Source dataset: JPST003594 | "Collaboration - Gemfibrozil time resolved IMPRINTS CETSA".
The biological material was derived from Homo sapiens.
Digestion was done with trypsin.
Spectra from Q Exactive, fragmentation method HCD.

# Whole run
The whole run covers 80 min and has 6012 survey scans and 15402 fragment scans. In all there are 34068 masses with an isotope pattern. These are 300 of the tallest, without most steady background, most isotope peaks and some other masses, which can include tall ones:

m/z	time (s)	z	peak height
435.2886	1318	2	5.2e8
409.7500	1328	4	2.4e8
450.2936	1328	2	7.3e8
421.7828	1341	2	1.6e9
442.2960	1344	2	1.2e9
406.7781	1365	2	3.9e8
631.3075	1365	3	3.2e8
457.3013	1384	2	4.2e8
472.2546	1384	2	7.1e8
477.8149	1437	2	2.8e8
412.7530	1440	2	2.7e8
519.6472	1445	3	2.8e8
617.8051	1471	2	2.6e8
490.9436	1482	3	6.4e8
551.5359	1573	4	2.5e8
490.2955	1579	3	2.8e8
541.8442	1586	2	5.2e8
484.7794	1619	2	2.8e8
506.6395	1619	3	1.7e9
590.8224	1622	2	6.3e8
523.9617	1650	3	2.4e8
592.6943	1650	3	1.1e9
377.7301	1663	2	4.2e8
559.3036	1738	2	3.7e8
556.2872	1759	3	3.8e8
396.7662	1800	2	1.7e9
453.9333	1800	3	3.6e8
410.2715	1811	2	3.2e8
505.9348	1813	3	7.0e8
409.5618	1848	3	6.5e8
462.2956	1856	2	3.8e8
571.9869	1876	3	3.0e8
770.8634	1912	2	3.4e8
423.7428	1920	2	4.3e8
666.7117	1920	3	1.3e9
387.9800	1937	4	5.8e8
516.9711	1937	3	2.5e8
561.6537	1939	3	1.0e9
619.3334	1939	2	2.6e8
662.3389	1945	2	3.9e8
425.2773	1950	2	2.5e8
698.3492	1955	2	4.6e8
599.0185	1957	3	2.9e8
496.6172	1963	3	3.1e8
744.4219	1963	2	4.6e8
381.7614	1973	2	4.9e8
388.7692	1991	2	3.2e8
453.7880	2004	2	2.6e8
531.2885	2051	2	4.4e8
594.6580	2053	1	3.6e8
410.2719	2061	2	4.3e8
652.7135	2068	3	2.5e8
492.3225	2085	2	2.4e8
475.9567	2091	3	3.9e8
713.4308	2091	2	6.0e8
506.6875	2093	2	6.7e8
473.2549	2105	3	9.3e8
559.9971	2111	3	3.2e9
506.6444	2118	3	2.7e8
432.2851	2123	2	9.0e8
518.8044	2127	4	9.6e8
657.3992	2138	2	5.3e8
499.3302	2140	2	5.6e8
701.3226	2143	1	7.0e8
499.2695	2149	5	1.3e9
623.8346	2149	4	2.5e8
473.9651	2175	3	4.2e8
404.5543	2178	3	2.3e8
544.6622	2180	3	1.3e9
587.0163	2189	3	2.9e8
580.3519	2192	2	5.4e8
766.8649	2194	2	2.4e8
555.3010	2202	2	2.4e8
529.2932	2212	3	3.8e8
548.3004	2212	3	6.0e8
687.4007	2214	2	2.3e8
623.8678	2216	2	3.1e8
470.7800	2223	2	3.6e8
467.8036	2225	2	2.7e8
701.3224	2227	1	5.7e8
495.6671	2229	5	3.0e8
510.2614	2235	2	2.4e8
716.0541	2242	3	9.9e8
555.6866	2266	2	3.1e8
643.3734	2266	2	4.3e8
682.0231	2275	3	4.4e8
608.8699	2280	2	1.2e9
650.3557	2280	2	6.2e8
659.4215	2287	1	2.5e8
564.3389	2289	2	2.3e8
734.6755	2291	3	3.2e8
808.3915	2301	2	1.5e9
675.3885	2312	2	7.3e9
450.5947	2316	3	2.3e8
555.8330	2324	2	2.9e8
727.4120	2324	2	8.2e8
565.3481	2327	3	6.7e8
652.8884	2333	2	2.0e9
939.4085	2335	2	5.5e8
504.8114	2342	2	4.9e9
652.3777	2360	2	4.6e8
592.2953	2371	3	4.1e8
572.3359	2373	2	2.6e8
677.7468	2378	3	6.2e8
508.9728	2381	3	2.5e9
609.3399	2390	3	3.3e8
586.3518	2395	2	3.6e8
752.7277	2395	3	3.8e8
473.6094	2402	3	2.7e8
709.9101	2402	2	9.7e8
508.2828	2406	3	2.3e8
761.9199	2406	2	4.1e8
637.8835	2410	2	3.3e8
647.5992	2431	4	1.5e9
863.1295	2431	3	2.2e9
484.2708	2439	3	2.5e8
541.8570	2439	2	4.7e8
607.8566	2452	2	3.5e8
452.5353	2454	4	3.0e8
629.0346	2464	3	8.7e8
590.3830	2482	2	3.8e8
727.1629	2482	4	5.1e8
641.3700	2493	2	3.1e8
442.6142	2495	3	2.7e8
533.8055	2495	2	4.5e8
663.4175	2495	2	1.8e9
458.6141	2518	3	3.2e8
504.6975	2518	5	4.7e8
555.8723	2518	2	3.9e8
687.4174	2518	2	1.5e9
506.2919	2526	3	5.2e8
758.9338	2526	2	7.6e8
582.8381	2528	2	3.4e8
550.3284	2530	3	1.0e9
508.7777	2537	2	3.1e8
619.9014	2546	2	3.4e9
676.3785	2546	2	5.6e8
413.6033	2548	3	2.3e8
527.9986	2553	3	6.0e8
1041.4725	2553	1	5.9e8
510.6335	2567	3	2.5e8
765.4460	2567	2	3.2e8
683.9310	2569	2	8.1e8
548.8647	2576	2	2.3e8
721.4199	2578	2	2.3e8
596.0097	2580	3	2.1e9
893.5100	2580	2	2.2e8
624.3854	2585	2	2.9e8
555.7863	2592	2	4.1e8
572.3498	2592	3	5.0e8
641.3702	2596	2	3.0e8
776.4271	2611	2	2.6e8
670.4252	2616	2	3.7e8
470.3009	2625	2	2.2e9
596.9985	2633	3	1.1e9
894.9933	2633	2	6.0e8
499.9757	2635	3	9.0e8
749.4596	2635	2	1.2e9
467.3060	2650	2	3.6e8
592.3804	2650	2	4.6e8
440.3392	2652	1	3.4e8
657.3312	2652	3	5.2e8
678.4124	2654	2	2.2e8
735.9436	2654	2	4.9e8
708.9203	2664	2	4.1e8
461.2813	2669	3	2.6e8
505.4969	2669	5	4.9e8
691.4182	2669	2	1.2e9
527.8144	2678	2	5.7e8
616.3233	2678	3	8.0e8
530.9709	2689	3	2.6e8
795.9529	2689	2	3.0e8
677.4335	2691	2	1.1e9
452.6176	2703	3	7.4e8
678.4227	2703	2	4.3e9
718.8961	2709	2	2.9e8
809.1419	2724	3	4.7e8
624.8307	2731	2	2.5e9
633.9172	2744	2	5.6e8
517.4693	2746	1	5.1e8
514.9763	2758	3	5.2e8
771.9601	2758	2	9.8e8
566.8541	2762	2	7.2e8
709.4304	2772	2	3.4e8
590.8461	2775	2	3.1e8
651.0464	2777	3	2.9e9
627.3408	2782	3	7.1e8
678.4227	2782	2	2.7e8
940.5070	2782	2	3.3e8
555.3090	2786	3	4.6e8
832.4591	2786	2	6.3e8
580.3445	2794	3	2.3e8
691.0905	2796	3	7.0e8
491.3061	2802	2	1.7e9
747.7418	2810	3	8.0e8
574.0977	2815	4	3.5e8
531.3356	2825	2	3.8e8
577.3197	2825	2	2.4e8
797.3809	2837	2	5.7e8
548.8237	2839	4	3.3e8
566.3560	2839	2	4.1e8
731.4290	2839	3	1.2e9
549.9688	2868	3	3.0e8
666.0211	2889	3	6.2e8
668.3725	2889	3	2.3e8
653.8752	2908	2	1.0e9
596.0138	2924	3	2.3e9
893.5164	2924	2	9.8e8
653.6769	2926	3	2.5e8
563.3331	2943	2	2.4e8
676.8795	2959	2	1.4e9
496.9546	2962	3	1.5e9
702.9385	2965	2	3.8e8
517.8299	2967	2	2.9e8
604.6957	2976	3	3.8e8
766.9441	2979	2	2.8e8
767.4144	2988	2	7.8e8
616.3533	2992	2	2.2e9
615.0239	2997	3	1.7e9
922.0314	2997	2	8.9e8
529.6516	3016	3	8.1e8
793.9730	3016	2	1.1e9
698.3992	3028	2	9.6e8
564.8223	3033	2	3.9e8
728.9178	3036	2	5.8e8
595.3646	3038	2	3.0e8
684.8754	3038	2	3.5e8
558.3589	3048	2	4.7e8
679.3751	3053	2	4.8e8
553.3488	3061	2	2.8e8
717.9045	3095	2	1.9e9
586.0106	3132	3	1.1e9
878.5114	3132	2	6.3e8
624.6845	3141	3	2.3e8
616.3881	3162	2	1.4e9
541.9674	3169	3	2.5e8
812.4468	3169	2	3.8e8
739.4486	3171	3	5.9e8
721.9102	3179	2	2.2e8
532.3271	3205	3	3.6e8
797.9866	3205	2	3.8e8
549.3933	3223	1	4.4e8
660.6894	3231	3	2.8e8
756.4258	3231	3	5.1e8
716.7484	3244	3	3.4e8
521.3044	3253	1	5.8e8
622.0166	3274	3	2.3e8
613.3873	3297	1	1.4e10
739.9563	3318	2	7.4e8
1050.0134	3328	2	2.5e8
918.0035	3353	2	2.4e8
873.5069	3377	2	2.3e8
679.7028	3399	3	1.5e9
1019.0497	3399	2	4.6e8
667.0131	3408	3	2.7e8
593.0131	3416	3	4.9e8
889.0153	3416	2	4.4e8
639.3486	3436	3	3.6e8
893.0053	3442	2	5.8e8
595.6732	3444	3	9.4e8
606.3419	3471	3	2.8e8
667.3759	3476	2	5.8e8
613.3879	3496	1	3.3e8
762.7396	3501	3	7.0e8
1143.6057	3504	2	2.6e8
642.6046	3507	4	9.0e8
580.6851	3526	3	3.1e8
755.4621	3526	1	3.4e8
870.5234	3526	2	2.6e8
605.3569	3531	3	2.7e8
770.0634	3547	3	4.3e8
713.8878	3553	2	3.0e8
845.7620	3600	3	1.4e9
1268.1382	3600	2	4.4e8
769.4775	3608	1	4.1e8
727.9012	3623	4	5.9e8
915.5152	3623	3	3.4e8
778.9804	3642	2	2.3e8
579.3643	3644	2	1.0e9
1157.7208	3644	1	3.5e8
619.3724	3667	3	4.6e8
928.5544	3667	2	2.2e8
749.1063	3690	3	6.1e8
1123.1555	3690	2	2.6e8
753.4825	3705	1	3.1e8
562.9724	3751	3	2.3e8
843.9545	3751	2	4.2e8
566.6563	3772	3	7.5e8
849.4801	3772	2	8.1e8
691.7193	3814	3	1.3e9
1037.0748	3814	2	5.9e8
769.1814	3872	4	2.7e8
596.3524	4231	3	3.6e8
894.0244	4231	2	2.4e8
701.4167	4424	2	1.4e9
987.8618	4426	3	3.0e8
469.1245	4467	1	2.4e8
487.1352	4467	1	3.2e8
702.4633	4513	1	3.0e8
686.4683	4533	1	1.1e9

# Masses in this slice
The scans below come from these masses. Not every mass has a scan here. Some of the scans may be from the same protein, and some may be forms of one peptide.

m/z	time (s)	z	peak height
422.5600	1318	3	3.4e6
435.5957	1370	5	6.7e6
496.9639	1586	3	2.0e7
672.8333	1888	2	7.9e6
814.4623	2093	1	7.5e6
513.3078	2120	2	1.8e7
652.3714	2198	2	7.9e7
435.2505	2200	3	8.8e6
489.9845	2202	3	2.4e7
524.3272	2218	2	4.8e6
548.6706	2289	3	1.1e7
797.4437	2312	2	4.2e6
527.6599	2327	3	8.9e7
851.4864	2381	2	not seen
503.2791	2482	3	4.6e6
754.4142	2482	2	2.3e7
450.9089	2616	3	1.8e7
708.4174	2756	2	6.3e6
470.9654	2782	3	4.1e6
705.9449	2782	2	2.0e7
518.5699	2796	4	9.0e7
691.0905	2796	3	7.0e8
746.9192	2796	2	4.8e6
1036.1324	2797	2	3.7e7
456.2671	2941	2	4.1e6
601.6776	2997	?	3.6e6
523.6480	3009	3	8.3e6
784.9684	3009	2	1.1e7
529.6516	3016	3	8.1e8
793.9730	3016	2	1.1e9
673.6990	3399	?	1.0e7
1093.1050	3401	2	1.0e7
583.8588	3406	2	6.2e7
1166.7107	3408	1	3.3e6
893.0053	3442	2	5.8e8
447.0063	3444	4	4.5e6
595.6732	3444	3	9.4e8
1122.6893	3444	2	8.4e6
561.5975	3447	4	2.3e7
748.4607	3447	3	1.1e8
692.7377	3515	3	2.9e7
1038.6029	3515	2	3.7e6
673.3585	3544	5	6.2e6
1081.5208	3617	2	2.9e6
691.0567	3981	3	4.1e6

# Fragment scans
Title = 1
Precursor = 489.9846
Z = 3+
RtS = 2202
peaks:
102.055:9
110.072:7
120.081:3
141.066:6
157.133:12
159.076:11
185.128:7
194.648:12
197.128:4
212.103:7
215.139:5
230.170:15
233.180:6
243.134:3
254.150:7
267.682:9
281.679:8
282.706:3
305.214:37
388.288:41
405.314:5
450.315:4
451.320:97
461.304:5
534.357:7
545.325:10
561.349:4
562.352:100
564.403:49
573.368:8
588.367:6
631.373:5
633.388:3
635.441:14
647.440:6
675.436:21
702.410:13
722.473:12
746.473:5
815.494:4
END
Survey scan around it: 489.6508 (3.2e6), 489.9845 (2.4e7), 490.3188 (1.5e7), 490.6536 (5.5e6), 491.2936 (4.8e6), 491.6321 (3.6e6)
First choice: K[+304.2071]ELASALK[+304.2071]
Posterior probability: 75%
Competing matches: [+304.2071]-KELASALK[+304.2071] 15%
These differ only in where the modification sits.
Interpreted peaks (first sequence): 102.06 -> imm. E, 141.07 -> internal AS-H2O, 157.13 -> internal LA-CO, 159.08 -> internal AS, 185.13 -> internal LA, 215.14 -> internal EL-CO, 243.13 -> internal EL, 281.68 -> b2++, 282.71 -> y2++, 305.21 -> cleaved tag, 405.31 -> a1, 451.32 -> y1, 534.36 -> a2, 545.33 -> b2-NH3, 562.35 -> b2, 564.40 -> y2, 635.44 -> y3, 647.44 -> a3, 675.44 -> b3, 722.47 -> y4, 746.47 -> b4, 815.49 -> b5-H2O

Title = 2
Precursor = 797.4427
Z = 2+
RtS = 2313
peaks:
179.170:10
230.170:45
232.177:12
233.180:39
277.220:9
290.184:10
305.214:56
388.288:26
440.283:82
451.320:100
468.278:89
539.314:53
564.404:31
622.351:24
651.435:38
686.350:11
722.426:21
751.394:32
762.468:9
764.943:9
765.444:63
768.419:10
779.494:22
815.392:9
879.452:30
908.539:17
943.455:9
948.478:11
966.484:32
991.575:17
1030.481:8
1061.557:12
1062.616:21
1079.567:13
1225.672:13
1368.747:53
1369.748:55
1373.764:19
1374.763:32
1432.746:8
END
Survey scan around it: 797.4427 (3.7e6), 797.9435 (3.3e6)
First choice: [+304.2071]-YAM[+15.9949]EQSIK[+304.2071]
Posterior probability: 99%
Interpreted peaks: 305.21 -> cleaved tag, 440.28 -> a1, 451.32 -> y1, 468.28 -> b1, 539.31 -> b2, 564.40 -> y2, 622.35 -> b3-CH4SO, 651.44 -> y3, 686.35 -> b3, 751.39 -> b4-CH4SO, 762.47 -> y4-NH3, 765.44 -> precursor-CH4SO++, 779.49 -> y4, 815.39 -> b4, 879.45 -> b5-CH4SO, 908.54 -> y5, 943.46 -> b5, 966.48 -> b6-CH4SO, 991.58 -> y6-CH4SO, 1030.48 -> b6, 1062.62 -> y7-CH4SO, 1079.57 -> b7-CH4SO

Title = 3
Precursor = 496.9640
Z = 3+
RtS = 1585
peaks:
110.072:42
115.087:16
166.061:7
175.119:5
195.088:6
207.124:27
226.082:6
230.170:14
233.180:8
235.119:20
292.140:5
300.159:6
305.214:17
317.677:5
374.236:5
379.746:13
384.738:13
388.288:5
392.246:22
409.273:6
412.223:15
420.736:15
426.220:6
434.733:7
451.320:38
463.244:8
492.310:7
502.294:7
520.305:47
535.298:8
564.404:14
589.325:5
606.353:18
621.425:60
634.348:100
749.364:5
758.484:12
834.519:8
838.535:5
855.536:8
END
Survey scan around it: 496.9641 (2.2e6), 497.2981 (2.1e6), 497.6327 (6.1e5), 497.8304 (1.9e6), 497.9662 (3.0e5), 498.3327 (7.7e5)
First choice: [+304.2071]-SQNPHGLK[+304.2071]
Posterior probability: 99%
Interpreted peaks: 110.07 -> imm. H, 195.09 -> internal HG, 207.12 -> internal PH-CO, 235.12 -> internal PH, 292.14 -> internal PHG, 305.21 -> cleaved tag, 379.75 -> y4++, 392.25 -> b1, 426.22 -> b5-NH3++, 434.73 -> b5++, 451.32 -> y1, 463.24 -> b6++, 492.31 -> a2, 502.29 -> b2-H2O, 520.31 -> b2, 564.40 -> y2, 606.35 -> a3, 621.43 -> y3, 634.35 -> b3, 758.48 -> y4, 855.54 -> y5

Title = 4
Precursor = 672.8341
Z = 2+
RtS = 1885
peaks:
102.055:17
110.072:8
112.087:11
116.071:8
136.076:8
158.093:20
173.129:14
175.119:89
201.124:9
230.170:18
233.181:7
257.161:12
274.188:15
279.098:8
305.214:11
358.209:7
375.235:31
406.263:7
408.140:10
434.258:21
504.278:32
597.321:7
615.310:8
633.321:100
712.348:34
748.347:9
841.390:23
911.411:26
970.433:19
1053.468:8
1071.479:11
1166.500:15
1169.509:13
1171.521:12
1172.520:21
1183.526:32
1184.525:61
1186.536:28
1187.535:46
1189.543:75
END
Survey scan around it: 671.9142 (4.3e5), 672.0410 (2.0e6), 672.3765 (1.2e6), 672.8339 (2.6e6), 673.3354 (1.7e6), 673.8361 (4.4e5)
First choice: [+304.2071]-EYDEETVR
Posterior probability: 99%
Interpreted peaks: 102.06 -> imm. E, 112.09 -> imm. R-NH3, 136.08 -> imm. Y, 158.09 -> y1-NH3, 173.13 -> internal TV-CO, 175.12 -> y1, 201.12 -> internal TV, 257.16 -> y2-NH3, 274.19 -> y2, 279.10 -> internal YD, 305.21 -> cleaved tag, 358.21 -> y3-NH3, 375.24 -> y3, 406.26 -> a1, 408.14 -> internal YDE, 434.26 -> b1, 504.28 -> y4, 597.32 -> b2, 615.31 -> y5-H2O, 633.32 -> y5, 712.35 -> b3, 748.35 -> y6, 841.39 -> b4, 911.41 -> y7, 970.43 -> b5, 1053.47 -> b6-H2O, 1071.48 -> b6

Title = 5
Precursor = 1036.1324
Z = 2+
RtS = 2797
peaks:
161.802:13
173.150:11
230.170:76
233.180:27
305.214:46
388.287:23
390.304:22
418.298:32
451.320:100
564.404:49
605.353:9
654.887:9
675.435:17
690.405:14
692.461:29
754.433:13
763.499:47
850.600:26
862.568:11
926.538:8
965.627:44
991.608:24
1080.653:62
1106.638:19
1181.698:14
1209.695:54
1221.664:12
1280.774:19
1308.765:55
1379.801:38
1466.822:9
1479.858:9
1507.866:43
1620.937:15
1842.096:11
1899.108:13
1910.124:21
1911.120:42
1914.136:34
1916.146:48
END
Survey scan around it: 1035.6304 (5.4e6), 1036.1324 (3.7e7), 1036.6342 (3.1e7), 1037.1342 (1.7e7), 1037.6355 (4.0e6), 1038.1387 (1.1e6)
First choice: [+304.2071]-LK[+304.2071]DDEVAQLK[+304.2071]
Posterior probability: 99%
Interpreted peaks: 305.21 -> cleaved tag, 390.30 -> a1, 418.30 -> b1, 451.32 -> y1, 564.40 -> y2, 605.35 -> b5++, 654.89 -> b6++, 675.44 -> y3-NH3, 690.41 -> b7++, 692.46 -> y3, 754.43 -> b8++, 763.50 -> y4, 850.60 -> b2, 862.57 -> y5, 965.63 -> b3, 991.61 -> y6, 1080.65 -> b4, 1106.64 -> y7, 1181.70 -> a5, 1209.70 -> b5, 1221.66 -> y8, 1280.77 -> a6, 1308.77 -> b6, 1379.80 -> b7, 1479.86 -> a8, 1507.87 -> b8, 1620.94 -> b9

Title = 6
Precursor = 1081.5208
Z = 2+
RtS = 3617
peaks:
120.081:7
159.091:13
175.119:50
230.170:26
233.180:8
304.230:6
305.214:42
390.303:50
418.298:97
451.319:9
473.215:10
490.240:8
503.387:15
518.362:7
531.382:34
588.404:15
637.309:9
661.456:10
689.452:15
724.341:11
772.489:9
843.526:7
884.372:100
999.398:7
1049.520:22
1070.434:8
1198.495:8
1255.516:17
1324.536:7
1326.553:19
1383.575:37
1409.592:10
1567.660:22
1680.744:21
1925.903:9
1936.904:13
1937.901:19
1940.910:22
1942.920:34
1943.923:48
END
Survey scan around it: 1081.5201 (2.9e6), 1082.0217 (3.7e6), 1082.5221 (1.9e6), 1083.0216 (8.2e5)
First choice: [+304.2071]-LLGTM[+15.9949]AGGAADC[+57.0215]SFWER
Posterior probability: 99%
Interpreted peaks: 120.08 -> imm. F, 159.09 -> imm. W, 175.12 -> y1, 305.21 -> cleaved tag, 390.30 -> a1, 418.30 -> b1, 473.22 -> y3-NH3, 490.24 -> y3, 503.39 -> a2, 531.38 -> b2, 588.40 -> b3, 637.31 -> y4, 661.46 -> a4, 689.45 -> b4, 724.34 -> y5, 772.49 -> b5-CH4SO, 843.53 -> b6-CH4SO, 884.37 -> y6, 999.40 -> y7, 1049.52 -> precursor-CH4SO++, 1070.43 -> y8, 1198.50 -> y10, 1255.52 -> y11, 1326.55 -> y12, 1409.59 -> y13-CH4SO, 1567.66 -> y15-CH4SO, 1680.74 -> y16-CH4SO

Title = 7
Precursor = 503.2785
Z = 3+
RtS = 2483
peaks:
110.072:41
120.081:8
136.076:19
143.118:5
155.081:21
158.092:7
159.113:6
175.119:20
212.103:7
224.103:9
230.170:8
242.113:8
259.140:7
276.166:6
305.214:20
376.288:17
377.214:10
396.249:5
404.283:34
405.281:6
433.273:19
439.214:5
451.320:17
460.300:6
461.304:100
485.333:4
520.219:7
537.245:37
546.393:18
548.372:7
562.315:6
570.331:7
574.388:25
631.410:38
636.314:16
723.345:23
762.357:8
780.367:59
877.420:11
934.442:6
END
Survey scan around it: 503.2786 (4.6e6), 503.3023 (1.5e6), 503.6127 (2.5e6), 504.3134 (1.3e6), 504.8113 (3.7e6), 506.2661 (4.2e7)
First choice: [+304.2071]-VGIGPGSVC[+57.0215]TTR
Posterior probability: 99%
Interpreted peaks: 155.08 -> internal GP, 158.09 -> y1-NH3, 175.12 -> y1, 212.10 -> internal GPG, 224.10 -> internal PGS-H2O, 242.11 -> internal PGS, 259.14 -> y2-NH3, 276.17 -> y2, 305.21 -> cleaved tag, 376.29 -> a1, 377.21 -> y3, 404.28 -> b1, 439.21 -> y8++, 461.30 -> b2, 520.22 -> y4-NH3, 537.25 -> y4, 546.39 -> a3, 574.39 -> b3, 631.41 -> b4, 636.31 -> y5, 723.35 -> y6, 762.36 -> y7-H2O, 780.37 -> y7, 877.42 -> y8, 934.44 -> y9

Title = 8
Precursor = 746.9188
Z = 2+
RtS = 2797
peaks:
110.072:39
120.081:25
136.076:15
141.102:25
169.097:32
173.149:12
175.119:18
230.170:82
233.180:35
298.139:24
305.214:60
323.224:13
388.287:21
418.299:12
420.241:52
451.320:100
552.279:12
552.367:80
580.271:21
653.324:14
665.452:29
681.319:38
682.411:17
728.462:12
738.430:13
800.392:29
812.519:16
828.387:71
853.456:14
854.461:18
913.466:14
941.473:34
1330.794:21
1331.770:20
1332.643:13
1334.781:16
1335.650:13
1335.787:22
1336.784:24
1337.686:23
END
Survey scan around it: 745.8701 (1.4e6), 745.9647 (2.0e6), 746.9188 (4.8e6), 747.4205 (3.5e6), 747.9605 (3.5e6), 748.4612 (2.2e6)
First choice: [+304.2071]-DC[+57.0215]TFITK[+304.2071]
Posterior probability: 99%
Interpreted peaks: 120.08 -> imm. F, 305.21 -> cleaved tag, 420.24 -> b1, 451.32 -> y1, 552.28 -> a2, 552.37 -> y2, 580.27 -> b2, 653.32 -> a3, 665.45 -> y3, 681.32 -> b3, 800.39 -> a4, 812.52 -> y4, 828.39 -> b4, 941.47 -> b5

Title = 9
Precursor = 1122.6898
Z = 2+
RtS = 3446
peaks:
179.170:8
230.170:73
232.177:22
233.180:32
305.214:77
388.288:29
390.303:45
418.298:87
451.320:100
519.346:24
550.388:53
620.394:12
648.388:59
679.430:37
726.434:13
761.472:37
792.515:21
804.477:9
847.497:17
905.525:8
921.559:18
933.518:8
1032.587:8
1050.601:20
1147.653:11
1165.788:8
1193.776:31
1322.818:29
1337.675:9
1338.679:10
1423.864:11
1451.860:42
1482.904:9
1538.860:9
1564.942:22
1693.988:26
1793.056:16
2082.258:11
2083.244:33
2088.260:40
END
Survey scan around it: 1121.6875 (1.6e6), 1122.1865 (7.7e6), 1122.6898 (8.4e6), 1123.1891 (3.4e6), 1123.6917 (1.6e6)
First choice: [+304.2071]-ITELK[+304.2071]EEIEVK[+304.2071] isolated at M+1
Posterior probability: 99%
Interpreted peaks: 305.21 -> cleaved tag, 390.30 -> a1, 418.30 -> b1, 451.32 -> y1, 519.35 -> b2, 550.39 -> y2, 620.39 -> a3, 648.39 -> b3, 679.43 -> y3, 726.43 -> b7++, 761.47 -> b4, 792.52 -> y4, 804.48 -> internal ELK[+304.2071]E, 847.50 -> b9++, 921.56 -> y5, 1032.59 -> y6-H2O, 1050.60 -> y6, 1193.78 -> b5, 1322.82 -> b6, 1423.86 -> a7, 1451.86 -> b7, 1482.90 -> y7, 1564.94 -> b8, 1693.99 -> b9, 1793.06 -> b10

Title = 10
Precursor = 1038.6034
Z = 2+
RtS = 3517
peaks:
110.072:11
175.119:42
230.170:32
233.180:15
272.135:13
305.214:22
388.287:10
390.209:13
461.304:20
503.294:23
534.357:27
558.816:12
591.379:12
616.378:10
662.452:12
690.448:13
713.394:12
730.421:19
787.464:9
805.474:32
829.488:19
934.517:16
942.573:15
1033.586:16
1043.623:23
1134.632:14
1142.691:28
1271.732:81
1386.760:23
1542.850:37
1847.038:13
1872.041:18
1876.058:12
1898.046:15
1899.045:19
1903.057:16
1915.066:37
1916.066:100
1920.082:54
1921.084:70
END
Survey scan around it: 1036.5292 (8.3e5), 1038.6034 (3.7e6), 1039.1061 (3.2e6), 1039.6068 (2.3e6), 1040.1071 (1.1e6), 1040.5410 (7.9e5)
First choice: TK[+304.2071]GVDEVTIVNILTNR
Posterior probability: 99%
Interpreted peaks: 175.12 -> y1, 272.14 -> y2-NH3, 305.21 -> cleaved tag, 390.21 -> y3, 503.29 -> y4, 534.36 -> b2, 558.82 -> b8-H2O++, 591.38 -> b3, 616.38 -> y5, 662.45 -> a4, 690.45 -> b4, 713.39 -> y6-NH3, 730.42 -> y6, 787.46 -> b12++, 805.47 -> b5, 829.49 -> y7, 934.52 -> b6, 942.57 -> y8, 1033.59 -> b7, 1043.62 -> y9, 1134.63 -> b8, 1142.69 -> y10, 1271.73 -> y11, 1386.76 -> y12, 1542.85 -> y14

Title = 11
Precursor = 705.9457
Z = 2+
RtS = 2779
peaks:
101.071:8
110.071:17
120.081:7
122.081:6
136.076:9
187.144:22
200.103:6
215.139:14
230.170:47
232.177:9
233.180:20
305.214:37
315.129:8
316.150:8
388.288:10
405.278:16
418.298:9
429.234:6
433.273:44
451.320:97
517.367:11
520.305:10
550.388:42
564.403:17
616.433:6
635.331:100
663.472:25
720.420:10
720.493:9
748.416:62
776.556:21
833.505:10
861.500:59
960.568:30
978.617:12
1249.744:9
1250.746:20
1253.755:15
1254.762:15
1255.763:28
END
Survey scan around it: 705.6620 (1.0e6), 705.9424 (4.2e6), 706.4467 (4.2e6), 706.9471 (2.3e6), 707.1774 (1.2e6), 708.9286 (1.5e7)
First choice: [+304.2071]-QSDLLVK[+304.2071]
Posterior probability: 99%
Interpreted peaks: 101.07 -> imm. Q, 305.21 -> cleaved tag, 316.15 -> internal SDL, 405.28 -> a1, 429.23 -> internal SDLL, 433.27 -> b1, 451.32 -> y1, 520.31 -> b2, 550.39 -> y2, 635.33 -> b3, 663.47 -> y3, 720.42 -> a4, 748.42 -> b4, 776.56 -> y4, 833.51 -> a5, 861.50 -> b5, 960.57 -> b6, 978.62 -> y6

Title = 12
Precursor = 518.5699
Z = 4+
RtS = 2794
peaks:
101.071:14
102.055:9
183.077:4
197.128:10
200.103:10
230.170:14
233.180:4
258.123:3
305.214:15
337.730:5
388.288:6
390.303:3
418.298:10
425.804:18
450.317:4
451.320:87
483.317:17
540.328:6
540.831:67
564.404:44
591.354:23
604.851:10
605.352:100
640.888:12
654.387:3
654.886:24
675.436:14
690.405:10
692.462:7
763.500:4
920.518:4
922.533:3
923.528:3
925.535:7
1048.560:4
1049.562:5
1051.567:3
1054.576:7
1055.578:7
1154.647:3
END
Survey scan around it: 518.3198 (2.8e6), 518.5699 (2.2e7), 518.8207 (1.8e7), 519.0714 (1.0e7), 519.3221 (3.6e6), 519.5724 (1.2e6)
Same neutral mass as scan 5, at another charge and at about the same time. Shared peaks include that scan's b1, b5++, b6++, b7++, y1, y2, y3 and y4.
First choice: [+304.2071]-LK[+304.2071]DDEVAQLK[+304.2071]
Posterior probability: 99%
Interpreted peaks: 101.07 -> imm. Q, 102.06 -> imm. E, 200.10 -> internal AQ, 305.21 -> cleaved tag, 390.30 -> a1, 418.30 -> b1, 425.80 -> b2++, 451.32 -> y1, 483.32 -> b3++, 540.83 -> b4++, 564.40 -> y2, 605.35 -> b5++, 654.89 -> b6++, 675.44 -> y3-NH3, 690.41 -> b7++, 692.46 -> y3, 763.50 -> y4

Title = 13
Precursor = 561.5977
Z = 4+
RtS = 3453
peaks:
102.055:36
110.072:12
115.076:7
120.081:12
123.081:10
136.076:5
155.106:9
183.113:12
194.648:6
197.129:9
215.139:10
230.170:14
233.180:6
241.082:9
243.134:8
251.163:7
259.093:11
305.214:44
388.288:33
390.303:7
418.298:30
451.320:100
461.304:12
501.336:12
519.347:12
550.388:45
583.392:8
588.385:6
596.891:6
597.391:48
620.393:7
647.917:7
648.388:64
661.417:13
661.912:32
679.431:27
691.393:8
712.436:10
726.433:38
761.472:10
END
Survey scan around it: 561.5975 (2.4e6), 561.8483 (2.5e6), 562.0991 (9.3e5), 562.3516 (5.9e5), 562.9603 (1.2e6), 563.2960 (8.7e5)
First choice: [+304.2071]-ITELK[+304.2071]EEIEVK[+304.2071]
Posterior probability: 99%
Interpreted peaks: 102.06 -> imm. E, 215.14 -> internal EL-CO, 241.08 -> internal EE-H2O, 243.13 -> internal EL, 259.09 -> internal EE, 305.21 -> cleaved tag, 390.30 -> a1, 418.30 -> b1, 451.32 -> y1, 501.34 -> b2-H2O, 519.35 -> b2, 550.39 -> y2, 588.39 -> b5-H2O++, 597.39 -> b5++, 620.39 -> a3, 648.39 -> b3, 661.42 -> y3-H2O, 661.91 -> b6++, 679.43 -> y3, 691.39 -> internal K[+304.2071]EE, 726.43 -> b7++, 761.47 -> b4

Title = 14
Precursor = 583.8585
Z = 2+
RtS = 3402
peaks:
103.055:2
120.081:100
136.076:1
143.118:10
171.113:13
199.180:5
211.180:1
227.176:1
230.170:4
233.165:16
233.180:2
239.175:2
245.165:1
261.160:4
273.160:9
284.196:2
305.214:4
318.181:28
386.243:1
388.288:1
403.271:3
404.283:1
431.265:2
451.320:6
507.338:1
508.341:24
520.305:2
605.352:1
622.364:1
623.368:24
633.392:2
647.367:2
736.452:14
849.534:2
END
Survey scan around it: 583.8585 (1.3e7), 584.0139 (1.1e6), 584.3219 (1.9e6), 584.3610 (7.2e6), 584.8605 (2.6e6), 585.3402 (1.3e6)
First choice: GLFIIDGK[+304.2071]
Posterior probability: 99%
Interpreted peaks: 120.08 -> imm. F, 143.12 -> a2, 171.11 -> b2, 199.18 -> internal II-CO, 227.18 -> internal II, 233.17 -> internal LF-CO, 261.16 -> internal LF, 305.21 -> cleaved tag, 318.18 -> b3, 403.27 -> a4, 431.27 -> b4, 451.32 -> y1, 508.34 -> y2, 605.35 -> y3-H2O, 623.37 -> y3, 736.45 -> y4, 849.53 -> y5

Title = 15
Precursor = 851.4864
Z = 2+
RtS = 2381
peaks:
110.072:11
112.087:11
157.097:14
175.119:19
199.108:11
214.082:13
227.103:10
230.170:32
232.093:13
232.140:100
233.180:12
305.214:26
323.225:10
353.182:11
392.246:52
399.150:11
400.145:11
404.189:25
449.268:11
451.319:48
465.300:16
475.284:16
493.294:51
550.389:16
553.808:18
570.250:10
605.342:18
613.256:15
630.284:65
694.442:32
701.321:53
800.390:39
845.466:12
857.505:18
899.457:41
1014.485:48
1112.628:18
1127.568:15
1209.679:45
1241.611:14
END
First choice: [+304.2071]-STPPSAYGSVK[+304.2071]
Posterior probability: 99%
Interpreted peaks: 305.21 -> cleaved tag, 353.18 -> internal PPSA, 392.25 -> b1, 451.32 -> y1, 465.30 -> a2, 475.28 -> b2-H2O, 493.29 -> b2, 550.39 -> y2, 605.34 -> y9++, 694.44 -> y4, 845.47 -> b6, 857.51 -> y5, 1112.63 -> y8, 1209.68 -> y9

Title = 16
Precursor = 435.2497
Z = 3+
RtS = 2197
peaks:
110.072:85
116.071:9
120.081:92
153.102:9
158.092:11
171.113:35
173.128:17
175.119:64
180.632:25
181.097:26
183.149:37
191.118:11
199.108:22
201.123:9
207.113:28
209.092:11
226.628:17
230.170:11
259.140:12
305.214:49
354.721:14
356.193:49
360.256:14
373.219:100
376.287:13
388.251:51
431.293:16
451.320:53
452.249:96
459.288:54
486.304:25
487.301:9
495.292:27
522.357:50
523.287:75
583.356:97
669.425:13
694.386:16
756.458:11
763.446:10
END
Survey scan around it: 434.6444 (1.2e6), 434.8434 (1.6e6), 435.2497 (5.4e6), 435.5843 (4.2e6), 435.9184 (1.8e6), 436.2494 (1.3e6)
First choice: [+304.2071]-M[+15.9949]APTPIPTR
Posterior probability: 99%
Interpreted peaks: 158.09 -> y1-NH3, 171.11 -> internal PT-CO, 175.12 -> y1, 181.10 -> internal PT-H2O, 199.11 -> internal PT, 259.14 -> y2-NH3, 305.21 -> cleaved tag, 356.19 -> y3-NH3, 373.22 -> y3, 452.25 -> b1, 459.29 -> b2-CH4SO, 486.30 -> y4, 495.29 -> a2, 523.29 -> b2, 583.36 -> y5, 763.45 -> y7-H2O

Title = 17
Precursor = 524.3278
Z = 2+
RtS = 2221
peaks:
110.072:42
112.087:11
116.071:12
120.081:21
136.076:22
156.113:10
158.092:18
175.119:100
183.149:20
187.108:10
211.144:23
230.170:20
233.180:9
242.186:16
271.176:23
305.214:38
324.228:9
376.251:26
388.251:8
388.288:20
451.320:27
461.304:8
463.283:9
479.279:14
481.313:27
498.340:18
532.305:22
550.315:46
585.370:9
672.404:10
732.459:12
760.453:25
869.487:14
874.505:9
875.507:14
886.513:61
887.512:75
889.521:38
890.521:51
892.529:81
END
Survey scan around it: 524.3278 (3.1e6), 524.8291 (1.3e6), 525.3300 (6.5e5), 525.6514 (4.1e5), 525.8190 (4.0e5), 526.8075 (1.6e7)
First choice: [+304.2071]-ASSPLLR
Posterior probability: 98%
Interpreted peaks: 112.09 -> imm. R-NH3, 158.09 -> y1-NH3, 175.12 -> y1, 271.18 -> y2-NH3, 305.21 -> cleaved tag, 324.23 -> internal PLL, 376.25 -> b1, 463.28 -> b2, 481.31 -> y4-NH3, 498.34 -> y4, 532.31 -> b3-H2O, 550.32 -> b3, 585.37 -> y5, 672.40 -> y6, 732.46 -> a5, 760.45 -> b5

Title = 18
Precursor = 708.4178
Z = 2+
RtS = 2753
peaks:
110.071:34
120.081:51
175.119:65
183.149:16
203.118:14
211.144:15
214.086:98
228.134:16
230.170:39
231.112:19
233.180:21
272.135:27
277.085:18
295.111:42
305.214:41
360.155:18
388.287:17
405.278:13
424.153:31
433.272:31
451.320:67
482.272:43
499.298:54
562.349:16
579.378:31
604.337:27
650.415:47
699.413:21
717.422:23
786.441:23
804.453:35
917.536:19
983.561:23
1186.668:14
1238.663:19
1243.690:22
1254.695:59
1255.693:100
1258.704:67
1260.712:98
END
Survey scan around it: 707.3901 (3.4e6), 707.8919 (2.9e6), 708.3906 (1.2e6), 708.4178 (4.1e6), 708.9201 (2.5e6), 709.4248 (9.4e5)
First choice: [+304.2071]-QGNLSLPLNR
Posterior probability: 99%
Interpreted peaks: 175.12 -> y1, 272.14 -> y2-NH3, 305.21 -> cleaved tag, 405.28 -> a1, 433.27 -> b1, 482.27 -> y4-NH3, 499.30 -> y4, 604.34 -> b3, 699.41 -> y6, 717.42 -> b4, 786.44 -> b5-H2O, 804.45 -> b5, 917.54 -> b6, 983.56 -> y9

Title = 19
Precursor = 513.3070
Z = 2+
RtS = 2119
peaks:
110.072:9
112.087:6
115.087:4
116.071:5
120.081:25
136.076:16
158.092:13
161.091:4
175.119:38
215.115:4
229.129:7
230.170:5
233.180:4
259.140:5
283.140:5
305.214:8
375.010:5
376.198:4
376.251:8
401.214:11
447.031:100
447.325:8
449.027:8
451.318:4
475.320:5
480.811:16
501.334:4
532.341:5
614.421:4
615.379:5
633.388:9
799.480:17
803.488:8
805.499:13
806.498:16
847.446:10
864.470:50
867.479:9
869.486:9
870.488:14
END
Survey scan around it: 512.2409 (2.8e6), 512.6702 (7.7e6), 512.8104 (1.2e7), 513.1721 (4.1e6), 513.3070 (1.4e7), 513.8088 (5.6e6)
First choice: [+304.2071]-AVGTFAR
Posterior probability: 99%
Interpreted peaks: 112.09 -> imm. R-NH3, 120.08 -> imm. F, 158.09 -> y1-NH3, 175.12 -> y1, 229.13 -> y2-NH3, 305.21 -> cleaved tag, 376.20 -> y3-NH3, 376.25 -> b1, 447.33 -> a2, 475.32 -> b2, 532.34 -> b3, 615.38 -> b4-H2O, 633.39 -> b4

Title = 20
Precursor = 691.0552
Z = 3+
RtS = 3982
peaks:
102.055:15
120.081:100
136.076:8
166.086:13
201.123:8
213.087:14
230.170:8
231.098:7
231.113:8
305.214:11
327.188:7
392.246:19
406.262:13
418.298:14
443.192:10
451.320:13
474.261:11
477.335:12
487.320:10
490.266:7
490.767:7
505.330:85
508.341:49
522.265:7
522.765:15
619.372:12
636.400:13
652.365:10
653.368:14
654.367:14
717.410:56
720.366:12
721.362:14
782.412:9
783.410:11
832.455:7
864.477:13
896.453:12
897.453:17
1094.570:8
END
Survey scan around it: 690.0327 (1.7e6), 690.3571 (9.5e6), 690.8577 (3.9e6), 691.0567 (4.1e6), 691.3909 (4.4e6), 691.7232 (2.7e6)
First choice: [+304.2071]-SLPDFTELDLQGK[+304.2071]
Posterior probability: 99%
Interpreted peaks: 102.06 -> imm. E, 120.08 -> imm. F, 213.09 -> internal PD, 231.10 -> internal TE, 305.21 -> cleaved tag, 392.25 -> b1, 451.32 -> y1, 477.34 -> a2, 487.32 -> b2-H2O, 505.33 -> b2, 508.34 -> y2, 619.37 -> y3-NH3, 636.40 -> y3, 717.41 -> b4, 864.48 -> b5, 1094.57 -> b7

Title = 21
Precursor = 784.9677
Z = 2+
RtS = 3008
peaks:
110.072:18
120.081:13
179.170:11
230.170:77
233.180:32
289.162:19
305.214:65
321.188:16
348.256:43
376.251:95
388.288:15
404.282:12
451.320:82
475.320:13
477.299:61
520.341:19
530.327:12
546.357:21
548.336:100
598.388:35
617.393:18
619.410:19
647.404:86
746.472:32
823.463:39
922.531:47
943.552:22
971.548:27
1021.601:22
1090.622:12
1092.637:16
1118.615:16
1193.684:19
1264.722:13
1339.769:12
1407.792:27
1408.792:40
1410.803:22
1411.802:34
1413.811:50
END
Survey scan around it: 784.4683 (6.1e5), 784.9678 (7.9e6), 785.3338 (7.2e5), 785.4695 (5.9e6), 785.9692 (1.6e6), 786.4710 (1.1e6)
First choice: [+304.2071]-ATAVVD[-18.0106]GAFK[+304.2071]
Posterior probability: 85%
Interpreted peaks: 120.08 -> imm. F, 305.21 -> cleaved tag, 348.26 -> a1, 376.25 -> b1, 451.32 -> y1, 477.30 -> b2, 520.34 -> a3, 530.33 -> b3-H2O, 548.34 -> b3, 598.39 -> y2, 619.41 -> a4, 647.40 -> b4, 746.47 -> b5, 823.46 -> y5, 922.53 -> y6, 943.55 -> a8, 971.55 -> b8, 1021.60 -> y7, 1090.62 -> a9, 1092.64 -> y8, 1118.62 -> b9, 1193.68 -> y9

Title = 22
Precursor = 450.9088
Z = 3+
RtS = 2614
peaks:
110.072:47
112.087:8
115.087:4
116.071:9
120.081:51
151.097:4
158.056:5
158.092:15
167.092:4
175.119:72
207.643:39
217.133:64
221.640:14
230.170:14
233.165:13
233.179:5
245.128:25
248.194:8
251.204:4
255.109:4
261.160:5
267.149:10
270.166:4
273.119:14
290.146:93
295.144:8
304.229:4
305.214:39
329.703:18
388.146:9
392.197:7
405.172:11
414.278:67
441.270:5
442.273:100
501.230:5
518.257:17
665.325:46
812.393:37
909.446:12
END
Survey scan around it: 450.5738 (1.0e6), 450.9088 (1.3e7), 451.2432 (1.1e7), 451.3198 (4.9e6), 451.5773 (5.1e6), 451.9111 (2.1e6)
First choice: [+304.2071]-HPFFLDDR
Posterior probability: 99%
Interpreted peaks: 110.07 -> imm. H, 112.09 -> imm. R-NH3, 120.08 -> imm. F, 158.09 -> y1-NH3, 175.12 -> y1, 217.13 -> internal PF-CO, 221.64 -> b1++, 245.13 -> internal PF, 261.16 -> b2-H2O++, 267.15 -> internal FF-CO, 270.17 -> b2++, 273.12 -> y2-NH3, 290.15 -> y2, 295.14 -> internal FF, 305.21 -> cleaved tag, 388.15 -> y3-NH3, 392.20 -> internal PFF, 405.17 -> y3, 414.28 -> a1, 442.27 -> b1, 501.23 -> y4-NH3, 518.26 -> y4, 665.33 -> y5, 812.39 -> y6, 909.45 -> y7

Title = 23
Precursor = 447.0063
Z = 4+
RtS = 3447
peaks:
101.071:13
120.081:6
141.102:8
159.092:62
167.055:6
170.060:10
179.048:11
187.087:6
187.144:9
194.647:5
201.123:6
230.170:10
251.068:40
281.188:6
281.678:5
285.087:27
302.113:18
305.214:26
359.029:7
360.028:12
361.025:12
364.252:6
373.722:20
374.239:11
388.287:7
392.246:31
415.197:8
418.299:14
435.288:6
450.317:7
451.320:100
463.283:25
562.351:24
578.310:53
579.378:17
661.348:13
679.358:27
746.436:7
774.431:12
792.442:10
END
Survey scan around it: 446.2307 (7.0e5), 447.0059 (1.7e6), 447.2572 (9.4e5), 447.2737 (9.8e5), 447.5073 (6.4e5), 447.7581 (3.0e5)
First choice: [+304.2071]-SADTLWDIQK[+304.2071]
Posterior probability: 99%
Interpreted peaks: 101.07 -> imm. Q, 159.09 -> imm. W, 281.68 -> y2-NH3++, 302.11 -> internal WD, 305.21 -> cleaved tag, 364.25 -> a1, 392.25 -> b1, 415.20 -> internal LWD, 435.29 -> a2, 451.32 -> y1, 463.28 -> b2, 562.35 -> y2-NH3, 578.31 -> b3, 579.38 -> y2, 661.35 -> b4-H2O, 679.36 -> b4, 774.43 -> b5-H2O, 792.44 -> b5

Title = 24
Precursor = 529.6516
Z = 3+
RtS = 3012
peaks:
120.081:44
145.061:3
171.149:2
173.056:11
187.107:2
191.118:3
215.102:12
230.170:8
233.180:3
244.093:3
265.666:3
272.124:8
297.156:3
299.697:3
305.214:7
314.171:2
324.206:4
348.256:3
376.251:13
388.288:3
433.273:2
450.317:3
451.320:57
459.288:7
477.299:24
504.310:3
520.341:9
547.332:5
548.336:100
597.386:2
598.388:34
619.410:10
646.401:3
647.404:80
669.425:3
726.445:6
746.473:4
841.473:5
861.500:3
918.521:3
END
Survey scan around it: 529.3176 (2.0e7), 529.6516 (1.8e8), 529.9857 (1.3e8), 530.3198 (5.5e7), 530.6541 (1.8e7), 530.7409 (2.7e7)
Compared with scan 21, this peptide measures about 18.01 Da heavier. Shared peaks include scan 21's b1, b2, b3, b4, b5, y1 and y2. Shifted by that mass: scan 21's y5 to 841.47.
First choice: [+304.2071]-ATAVVDGAFK[+304.2071]
Posterior probability: 99%
Interpreted peaks: 120.08 -> imm. F, 145.06 -> internal DG-CO, 173.06 -> internal DG, 187.11 -> internal VD-CO, 215.10 -> internal VD, 244.09 -> internal DGA, 272.12 -> internal VDG, 299.70 -> y2++, 305.21 -> cleaved tag, 314.17 -> internal VVD, 348.26 -> a1, 376.25 -> b1, 451.32 -> y1, 459.29 -> b2-H2O, 477.30 -> b2, 520.34 -> a3, 548.34 -> b3, 598.39 -> y2, 619.41 -> a4, 647.40 -> b4, 669.43 -> y3, 726.45 -> y4, 746.47 -> b5, 841.47 -> y5, 861.50 -> b6, 918.52 -> b7

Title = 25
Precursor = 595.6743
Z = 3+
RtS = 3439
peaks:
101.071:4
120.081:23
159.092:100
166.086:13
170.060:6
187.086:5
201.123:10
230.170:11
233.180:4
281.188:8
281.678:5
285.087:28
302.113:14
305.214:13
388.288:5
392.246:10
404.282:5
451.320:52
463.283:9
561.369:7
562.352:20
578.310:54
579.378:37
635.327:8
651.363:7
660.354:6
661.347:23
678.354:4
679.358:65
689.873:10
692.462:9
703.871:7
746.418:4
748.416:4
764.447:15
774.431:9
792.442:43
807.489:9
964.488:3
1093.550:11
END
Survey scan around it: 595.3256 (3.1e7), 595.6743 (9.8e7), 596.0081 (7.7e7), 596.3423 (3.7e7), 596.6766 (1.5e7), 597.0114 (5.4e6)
The same neutral mass as scan 23, at another charge and at about the same time. The peaks in common include scan 23's b1, b2, b3, b4, b5, y1 and y2.
First choice: [+304.2071]-SADTLWDIQK[+304.2071]
Posterior probability: 99%
Interpreted peaks: 101.07 -> imm. Q, 159.09 -> imm. W, 281.68 -> y2-NH3++, 302.11 -> internal WD, 305.21 -> cleaved tag, 392.25 -> b1, 451.32 -> y1, 463.28 -> b2, 561.37 -> y2-H2O, 562.35 -> y2-NH3, 578.31 -> b3, 579.38 -> y2, 651.36 -> a4, 661.35 -> b4-H2O, 679.36 -> b4, 692.46 -> y3, 764.45 -> a5, 774.43 -> b5-H2O, 792.44 -> b5, 807.49 -> y4, 1093.55 -> b7

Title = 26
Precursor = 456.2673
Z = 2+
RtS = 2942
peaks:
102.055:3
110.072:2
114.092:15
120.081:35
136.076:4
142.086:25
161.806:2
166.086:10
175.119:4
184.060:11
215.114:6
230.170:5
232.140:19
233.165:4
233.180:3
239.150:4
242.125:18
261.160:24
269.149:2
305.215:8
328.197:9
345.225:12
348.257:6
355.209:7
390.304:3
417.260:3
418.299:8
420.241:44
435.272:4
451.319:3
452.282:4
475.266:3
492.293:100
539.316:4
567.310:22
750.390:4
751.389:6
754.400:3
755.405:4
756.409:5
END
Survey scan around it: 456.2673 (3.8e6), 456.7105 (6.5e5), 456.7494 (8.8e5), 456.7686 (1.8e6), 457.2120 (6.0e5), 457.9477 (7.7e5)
First choice: unassigned

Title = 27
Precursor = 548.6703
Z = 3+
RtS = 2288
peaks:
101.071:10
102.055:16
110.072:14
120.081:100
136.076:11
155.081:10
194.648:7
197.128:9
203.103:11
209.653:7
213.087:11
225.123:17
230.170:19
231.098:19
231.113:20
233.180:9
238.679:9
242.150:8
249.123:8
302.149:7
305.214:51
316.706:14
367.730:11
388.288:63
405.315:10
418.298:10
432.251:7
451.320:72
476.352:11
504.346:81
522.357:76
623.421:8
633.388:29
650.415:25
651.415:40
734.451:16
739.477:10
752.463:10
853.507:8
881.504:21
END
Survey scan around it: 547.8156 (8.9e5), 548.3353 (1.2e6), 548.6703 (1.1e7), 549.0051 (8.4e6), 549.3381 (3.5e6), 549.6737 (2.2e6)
First choice: K[+304.2071]AFTELQAK[+304.2071]
Posterior probability: 98%
Interpreted peaks: 101.07 -> imm. Q, 102.06 -> imm. E, 120.08 -> imm. F, 203.10 -> internal TE-CO, 213.09 -> internal TE-H2O, 231.10 -> internal TE, 231.11 -> internal FT-H2O, 242.15 -> internal LQ, 249.12 -> internal FT, 305.21 -> cleaved tag, 367.73 -> b4-H2O++, 405.32 -> a1, 432.25 -> b5-H2O++, 451.32 -> y1, 476.35 -> a2, 504.35 -> b2, 522.36 -> y2, 623.42 -> a3, 633.39 -> y3-NH3, 650.42 -> y3, 651.42 -> b3, 734.45 -> b4-H2O, 752.46 -> b4, 853.51 -> a5, 881.50 -> b5

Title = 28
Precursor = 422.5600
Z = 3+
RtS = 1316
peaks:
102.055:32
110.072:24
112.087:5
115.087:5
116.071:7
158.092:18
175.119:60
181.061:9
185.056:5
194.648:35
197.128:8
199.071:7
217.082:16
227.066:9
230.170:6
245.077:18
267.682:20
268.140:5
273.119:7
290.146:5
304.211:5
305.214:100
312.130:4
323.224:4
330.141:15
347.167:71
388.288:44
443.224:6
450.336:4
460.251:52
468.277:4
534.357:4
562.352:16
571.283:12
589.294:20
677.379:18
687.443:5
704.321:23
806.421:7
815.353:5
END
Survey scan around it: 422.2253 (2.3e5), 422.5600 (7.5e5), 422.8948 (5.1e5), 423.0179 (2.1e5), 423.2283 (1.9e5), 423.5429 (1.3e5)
First choice: [+304.2071]-KEDELGDR
Posterior probability: 60%
Competing matches: K[+304.2071]EDELGDR 35%
These differ only in where the modification sits.
Interpreted peaks (first sequence): 102.06 -> imm. E, 112.09 -> imm. R-NH3, 158.09 -> y1-NH3, 175.12 -> y1, 217.08 -> internal ED-CO, 227.07 -> internal ED-H2O, 245.08 -> internal ED, 273.12 -> y2-NH3, 290.15 -> y2, 305.21 -> cleaved tag, 330.14 -> y3-NH3, 347.17 -> y3, 443.22 -> y4-NH3, 460.25 -> y4, 534.36 -> a2, 562.35 -> b2, 571.28 -> y5-H2O, 589.29 -> y5, 677.38 -> b3, 704.32 -> y6, 806.42 -> b4, 815.35 -> y7-H2O

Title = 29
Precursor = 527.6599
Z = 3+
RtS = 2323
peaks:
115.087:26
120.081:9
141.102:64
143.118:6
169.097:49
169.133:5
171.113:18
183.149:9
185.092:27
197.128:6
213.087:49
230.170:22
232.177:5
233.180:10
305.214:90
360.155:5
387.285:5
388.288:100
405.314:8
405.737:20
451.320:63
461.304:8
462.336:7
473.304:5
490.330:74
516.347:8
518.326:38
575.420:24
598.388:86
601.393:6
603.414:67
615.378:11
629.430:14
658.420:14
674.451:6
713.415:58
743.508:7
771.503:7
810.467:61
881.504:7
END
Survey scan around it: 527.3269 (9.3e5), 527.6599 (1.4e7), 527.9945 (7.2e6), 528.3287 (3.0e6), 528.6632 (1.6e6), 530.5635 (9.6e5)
First choice: IGK[+304.2071]PAPDFK[+304.2071]
Posterior probability: 99%
Interpreted peaks: 120.08 -> imm. F, 143.12 -> a2, 171.11 -> b2, 305.21 -> cleaved tag, 360.16 -> internal PDF, 405.74 -> y4++, 451.32 -> y1, 575.42 -> a3, 598.39 -> y2, 603.41 -> b3, 658.42 -> internal GK[+304.2071]PA, 713.42 -> y3, 743.51 -> a5, 771.50 -> b5, 810.47 -> y4, 881.50 -> y5

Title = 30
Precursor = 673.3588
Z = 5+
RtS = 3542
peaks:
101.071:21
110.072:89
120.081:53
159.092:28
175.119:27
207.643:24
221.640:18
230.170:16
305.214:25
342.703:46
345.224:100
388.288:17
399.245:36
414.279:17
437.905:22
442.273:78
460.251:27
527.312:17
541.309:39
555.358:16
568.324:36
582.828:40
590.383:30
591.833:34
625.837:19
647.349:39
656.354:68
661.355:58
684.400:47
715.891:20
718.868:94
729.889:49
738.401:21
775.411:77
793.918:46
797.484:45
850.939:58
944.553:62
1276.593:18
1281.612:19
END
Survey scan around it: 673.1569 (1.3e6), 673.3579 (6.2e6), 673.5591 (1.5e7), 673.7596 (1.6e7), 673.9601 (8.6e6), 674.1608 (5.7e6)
First choice: [+304.2071]-HLEIFHTEFQNLLDADK[+304.2071]NEDLGR
Posterior probability: 99%
Interpreted peaks: 101.07 -> imm. Q, 110.07 -> imm. H, 120.08 -> imm. F, 175.12 -> y1, 221.64 -> b1++, 305.21 -> cleaved tag, 342.70 -> b3++, 345.22 -> y3, 399.25 -> b4++, 414.28 -> a1, 437.91 -> b8+++, 442.27 -> b1, 460.25 -> y4, 541.31 -> b6++, 555.36 -> b2, 568.32 -> y7++, 582.83 -> b7-H2O++, 591.83 -> b7++, 625.84 -> y8++, 647.35 -> b8-H2O++, 656.35 -> b8++, 661.36 -> y9++, 684.40 -> b3, 718.87 -> y10++, 729.89 -> b9++, 775.41 -> y11++, 793.92 -> b10++, 797.48 -> b4, 850.94 -> b11++, 944.55 -> b5

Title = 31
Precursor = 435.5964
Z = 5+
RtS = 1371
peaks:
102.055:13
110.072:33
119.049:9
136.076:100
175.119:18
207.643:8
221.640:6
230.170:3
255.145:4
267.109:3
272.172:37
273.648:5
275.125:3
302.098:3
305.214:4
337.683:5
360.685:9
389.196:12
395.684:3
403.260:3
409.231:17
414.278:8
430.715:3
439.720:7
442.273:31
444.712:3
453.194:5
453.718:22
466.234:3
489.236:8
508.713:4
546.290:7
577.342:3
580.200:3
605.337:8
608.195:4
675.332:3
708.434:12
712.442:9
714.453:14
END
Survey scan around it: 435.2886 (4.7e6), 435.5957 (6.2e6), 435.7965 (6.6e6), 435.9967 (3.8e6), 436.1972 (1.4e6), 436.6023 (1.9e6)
First choice: [+304.2071]-HYN[+0.9840]GEAYEDDEHHPR
Posterior probability: 98%
Interpreted peaks: 102.06 -> imm. E, 110.07 -> imm. H, 136.08 -> imm. Y, 175.12 -> y1, 221.64 -> b1++, 255.15 -> y2-NH3, 267.11 -> internal EH, 272.17 -> y2, 273.65 -> y4++, 275.13 -> internal HH, 302.10 -> internal N[+0.9840]GE, 305.21 -> cleaved tag, 360.69 -> b3++, 389.20 -> b4++, 395.68 -> y6++, 409.23 -> y3, 414.28 -> a1, 442.27 -> b1, 444.71 -> b5-H2O++, 453.19 -> y7++, 453.72 -> b5++, 489.24 -> b6++, 508.71 -> y8-H2O++, 546.29 -> y4, 577.34 -> a2, 605.34 -> b2, 675.33 -> y5

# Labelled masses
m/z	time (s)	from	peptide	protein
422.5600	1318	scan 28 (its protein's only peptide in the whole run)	[+304.2071]-KEDELGDR (site uncertain)	IL18 (rests on one peptide)
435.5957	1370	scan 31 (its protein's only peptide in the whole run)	[+304.2071]-HYN[+0.9840]GEAYEDDEHHPR	DNAJA1 (rests on one peptide)
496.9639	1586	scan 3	[+304.2071]-SQNPHGLK[+304.2071]	CUL1
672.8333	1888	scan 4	[+304.2071]-EYDEETVR	NADK2
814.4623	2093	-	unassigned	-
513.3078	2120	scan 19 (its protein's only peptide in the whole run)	[+304.2071]-AVGTFAR	MTA2 (or a close relative) (rests on one peptide)
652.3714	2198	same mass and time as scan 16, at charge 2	[+304.2071]-M[+15.9949]APTPIPTR	DBN1
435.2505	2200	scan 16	[+304.2071]-M[+15.9949]APTPIPTR	DBN1
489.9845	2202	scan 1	K[+304.2071]ELASALK[+304.2071] (site uncertain)	ANXA2 (or a close relative)
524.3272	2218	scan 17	[+304.2071]-ASSPLLR	RFX1
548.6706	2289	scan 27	K[+304.2071]AFTELQAK[+304.2071]	PFDN1
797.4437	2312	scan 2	[+304.2071]-YAM[+15.9949]EQSIK[+304.2071]	PUF60
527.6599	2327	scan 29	IGK[+304.2071]PAPDFK[+304.2071]	PRDX2
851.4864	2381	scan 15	[+304.2071]-STPPSAYGSVK[+304.2071]	ANXA2 (or a close relative)
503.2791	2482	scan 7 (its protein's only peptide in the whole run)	[+304.2071]-VGIGPGSVC[+57.0215]TTR	GMPR2 (rests on one peptide)
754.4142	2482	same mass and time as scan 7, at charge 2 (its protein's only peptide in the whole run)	[+304.2071]-VGIGPGSVC[+57.0215]TTR	GMPR2 (rests on one peptide)
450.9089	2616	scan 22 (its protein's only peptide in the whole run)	[+304.2071]-HPFFLDDR	ASAH1 (rests on one peptide)
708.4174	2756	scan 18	[+304.2071]-QGNLSLPLNR	NADK2
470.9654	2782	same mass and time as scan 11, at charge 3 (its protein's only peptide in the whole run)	[+304.2071]-QSDLLVK[+304.2071]	EXOSC9 (rests on one peptide)
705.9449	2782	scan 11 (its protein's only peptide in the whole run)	[+304.2071]-QSDLLVK[+304.2071]	EXOSC9 (rests on one peptide)
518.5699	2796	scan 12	[+304.2071]-LK[+304.2071]DDEVAQLK[+304.2071]	LDHB
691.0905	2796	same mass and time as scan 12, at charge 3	[+304.2071]-LK[+304.2071]DDEVAQLK[+304.2071]	LDHB
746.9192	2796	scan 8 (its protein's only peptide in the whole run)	[+304.2071]-DC[+57.0215]TFITK[+304.2071]	DPP4 (rests on one peptide)
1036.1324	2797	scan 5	[+304.2071]-LK[+304.2071]DDEVAQLK[+304.2071]	LDHB
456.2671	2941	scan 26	unassigned	-
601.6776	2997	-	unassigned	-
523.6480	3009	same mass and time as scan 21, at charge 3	[+304.2071]-ATAVVD[-18.0106]GAFK[+304.2071]	PRDX2
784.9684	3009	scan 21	[+304.2071]-ATAVVD[-18.0106]GAFK[+304.2071]	PRDX2
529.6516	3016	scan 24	[+304.2071]-ATAVVDGAFK[+304.2071]	PRDX2
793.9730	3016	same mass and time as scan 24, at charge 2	[+304.2071]-ATAVVDGAFK[+304.2071]	PRDX2
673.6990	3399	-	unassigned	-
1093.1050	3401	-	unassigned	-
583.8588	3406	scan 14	GLFIIDGK[+304.2071]	PRDX2
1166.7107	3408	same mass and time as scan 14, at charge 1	GLFIIDGK[+304.2071]	PRDX2
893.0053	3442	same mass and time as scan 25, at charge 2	[+304.2071]-SADTLWDIQK[+304.2071]	LDHB
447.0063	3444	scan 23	[+304.2071]-SADTLWDIQK[+304.2071]	LDHB
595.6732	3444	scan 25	[+304.2071]-SADTLWDIQK[+304.2071]	LDHB
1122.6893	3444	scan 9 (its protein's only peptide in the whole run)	[+304.2071]-ITELK[+304.2071]EEIEVK[+304.2071] isolated at M+1	PFDN4 (rests on one peptide)
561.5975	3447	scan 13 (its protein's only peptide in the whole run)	[+304.2071]-ITELK[+304.2071]EEIEVK[+304.2071]	PFDN4 (rests on one peptide)
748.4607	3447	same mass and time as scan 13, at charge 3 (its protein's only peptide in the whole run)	[+304.2071]-ITELK[+304.2071]EEIEVK[+304.2071]	PFDN4 (rests on one peptide)
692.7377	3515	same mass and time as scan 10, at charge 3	TK[+304.2071]GVDEVTIVNILTNR	ANXA2
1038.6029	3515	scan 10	TK[+304.2071]GVDEVTIVNILTNR	ANXA2
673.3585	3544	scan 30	[+304.2071]-HLEIFHTEFQNLLDADK[+304.2071]NEDLGR	CUL1
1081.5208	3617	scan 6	[+304.2071]-LLGTM[+15.9949]AGGAADC[+57.0215]SFWER	PSMB5
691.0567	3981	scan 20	[+304.2071]-SLPDFTELDLQGK[+304.2071]	RFX1

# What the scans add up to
- Scans 1, 10 and 15: 3 peptides of Annexin A2 (ANXA2, P07355). These scans cover residues 18-28, 48-63 and 81-88 of its 339 residues. 2 of the peptides could also come from a close relative.
- Scans 3 and 30: 2 peptides of Cullin-1 (CUL1, Q13616). These scans cover residues 6-13 and 299-321 of its 776 residues.
- Scans 4 and 18: 2 peptides of NAD kinase 2, mitochondrial (NADK2, Q4G0N4). These scans cover residues 143-150 and 341-350 of its 442 residues.
- Scans 5, 12, 23 and 25: 2 peptides of L-lactate dehydrogenase B chain (LDHB, P07195). These scans cover residues 309-318 and 320-329 of its 334 residues.
- Scans 14, 21, 24 and 29: 3 peptides of Peroxiredoxin-2 (PRDX2, P32119). These scans cover residues 8-26 and 128-135 of its 198 residues.
- Scans 17 and 20: 2 peptides of MHC class II regulatory factor RFX1 (RFX1, P22670). These scans cover residues 513-519 and 582-594 of its 979 residues.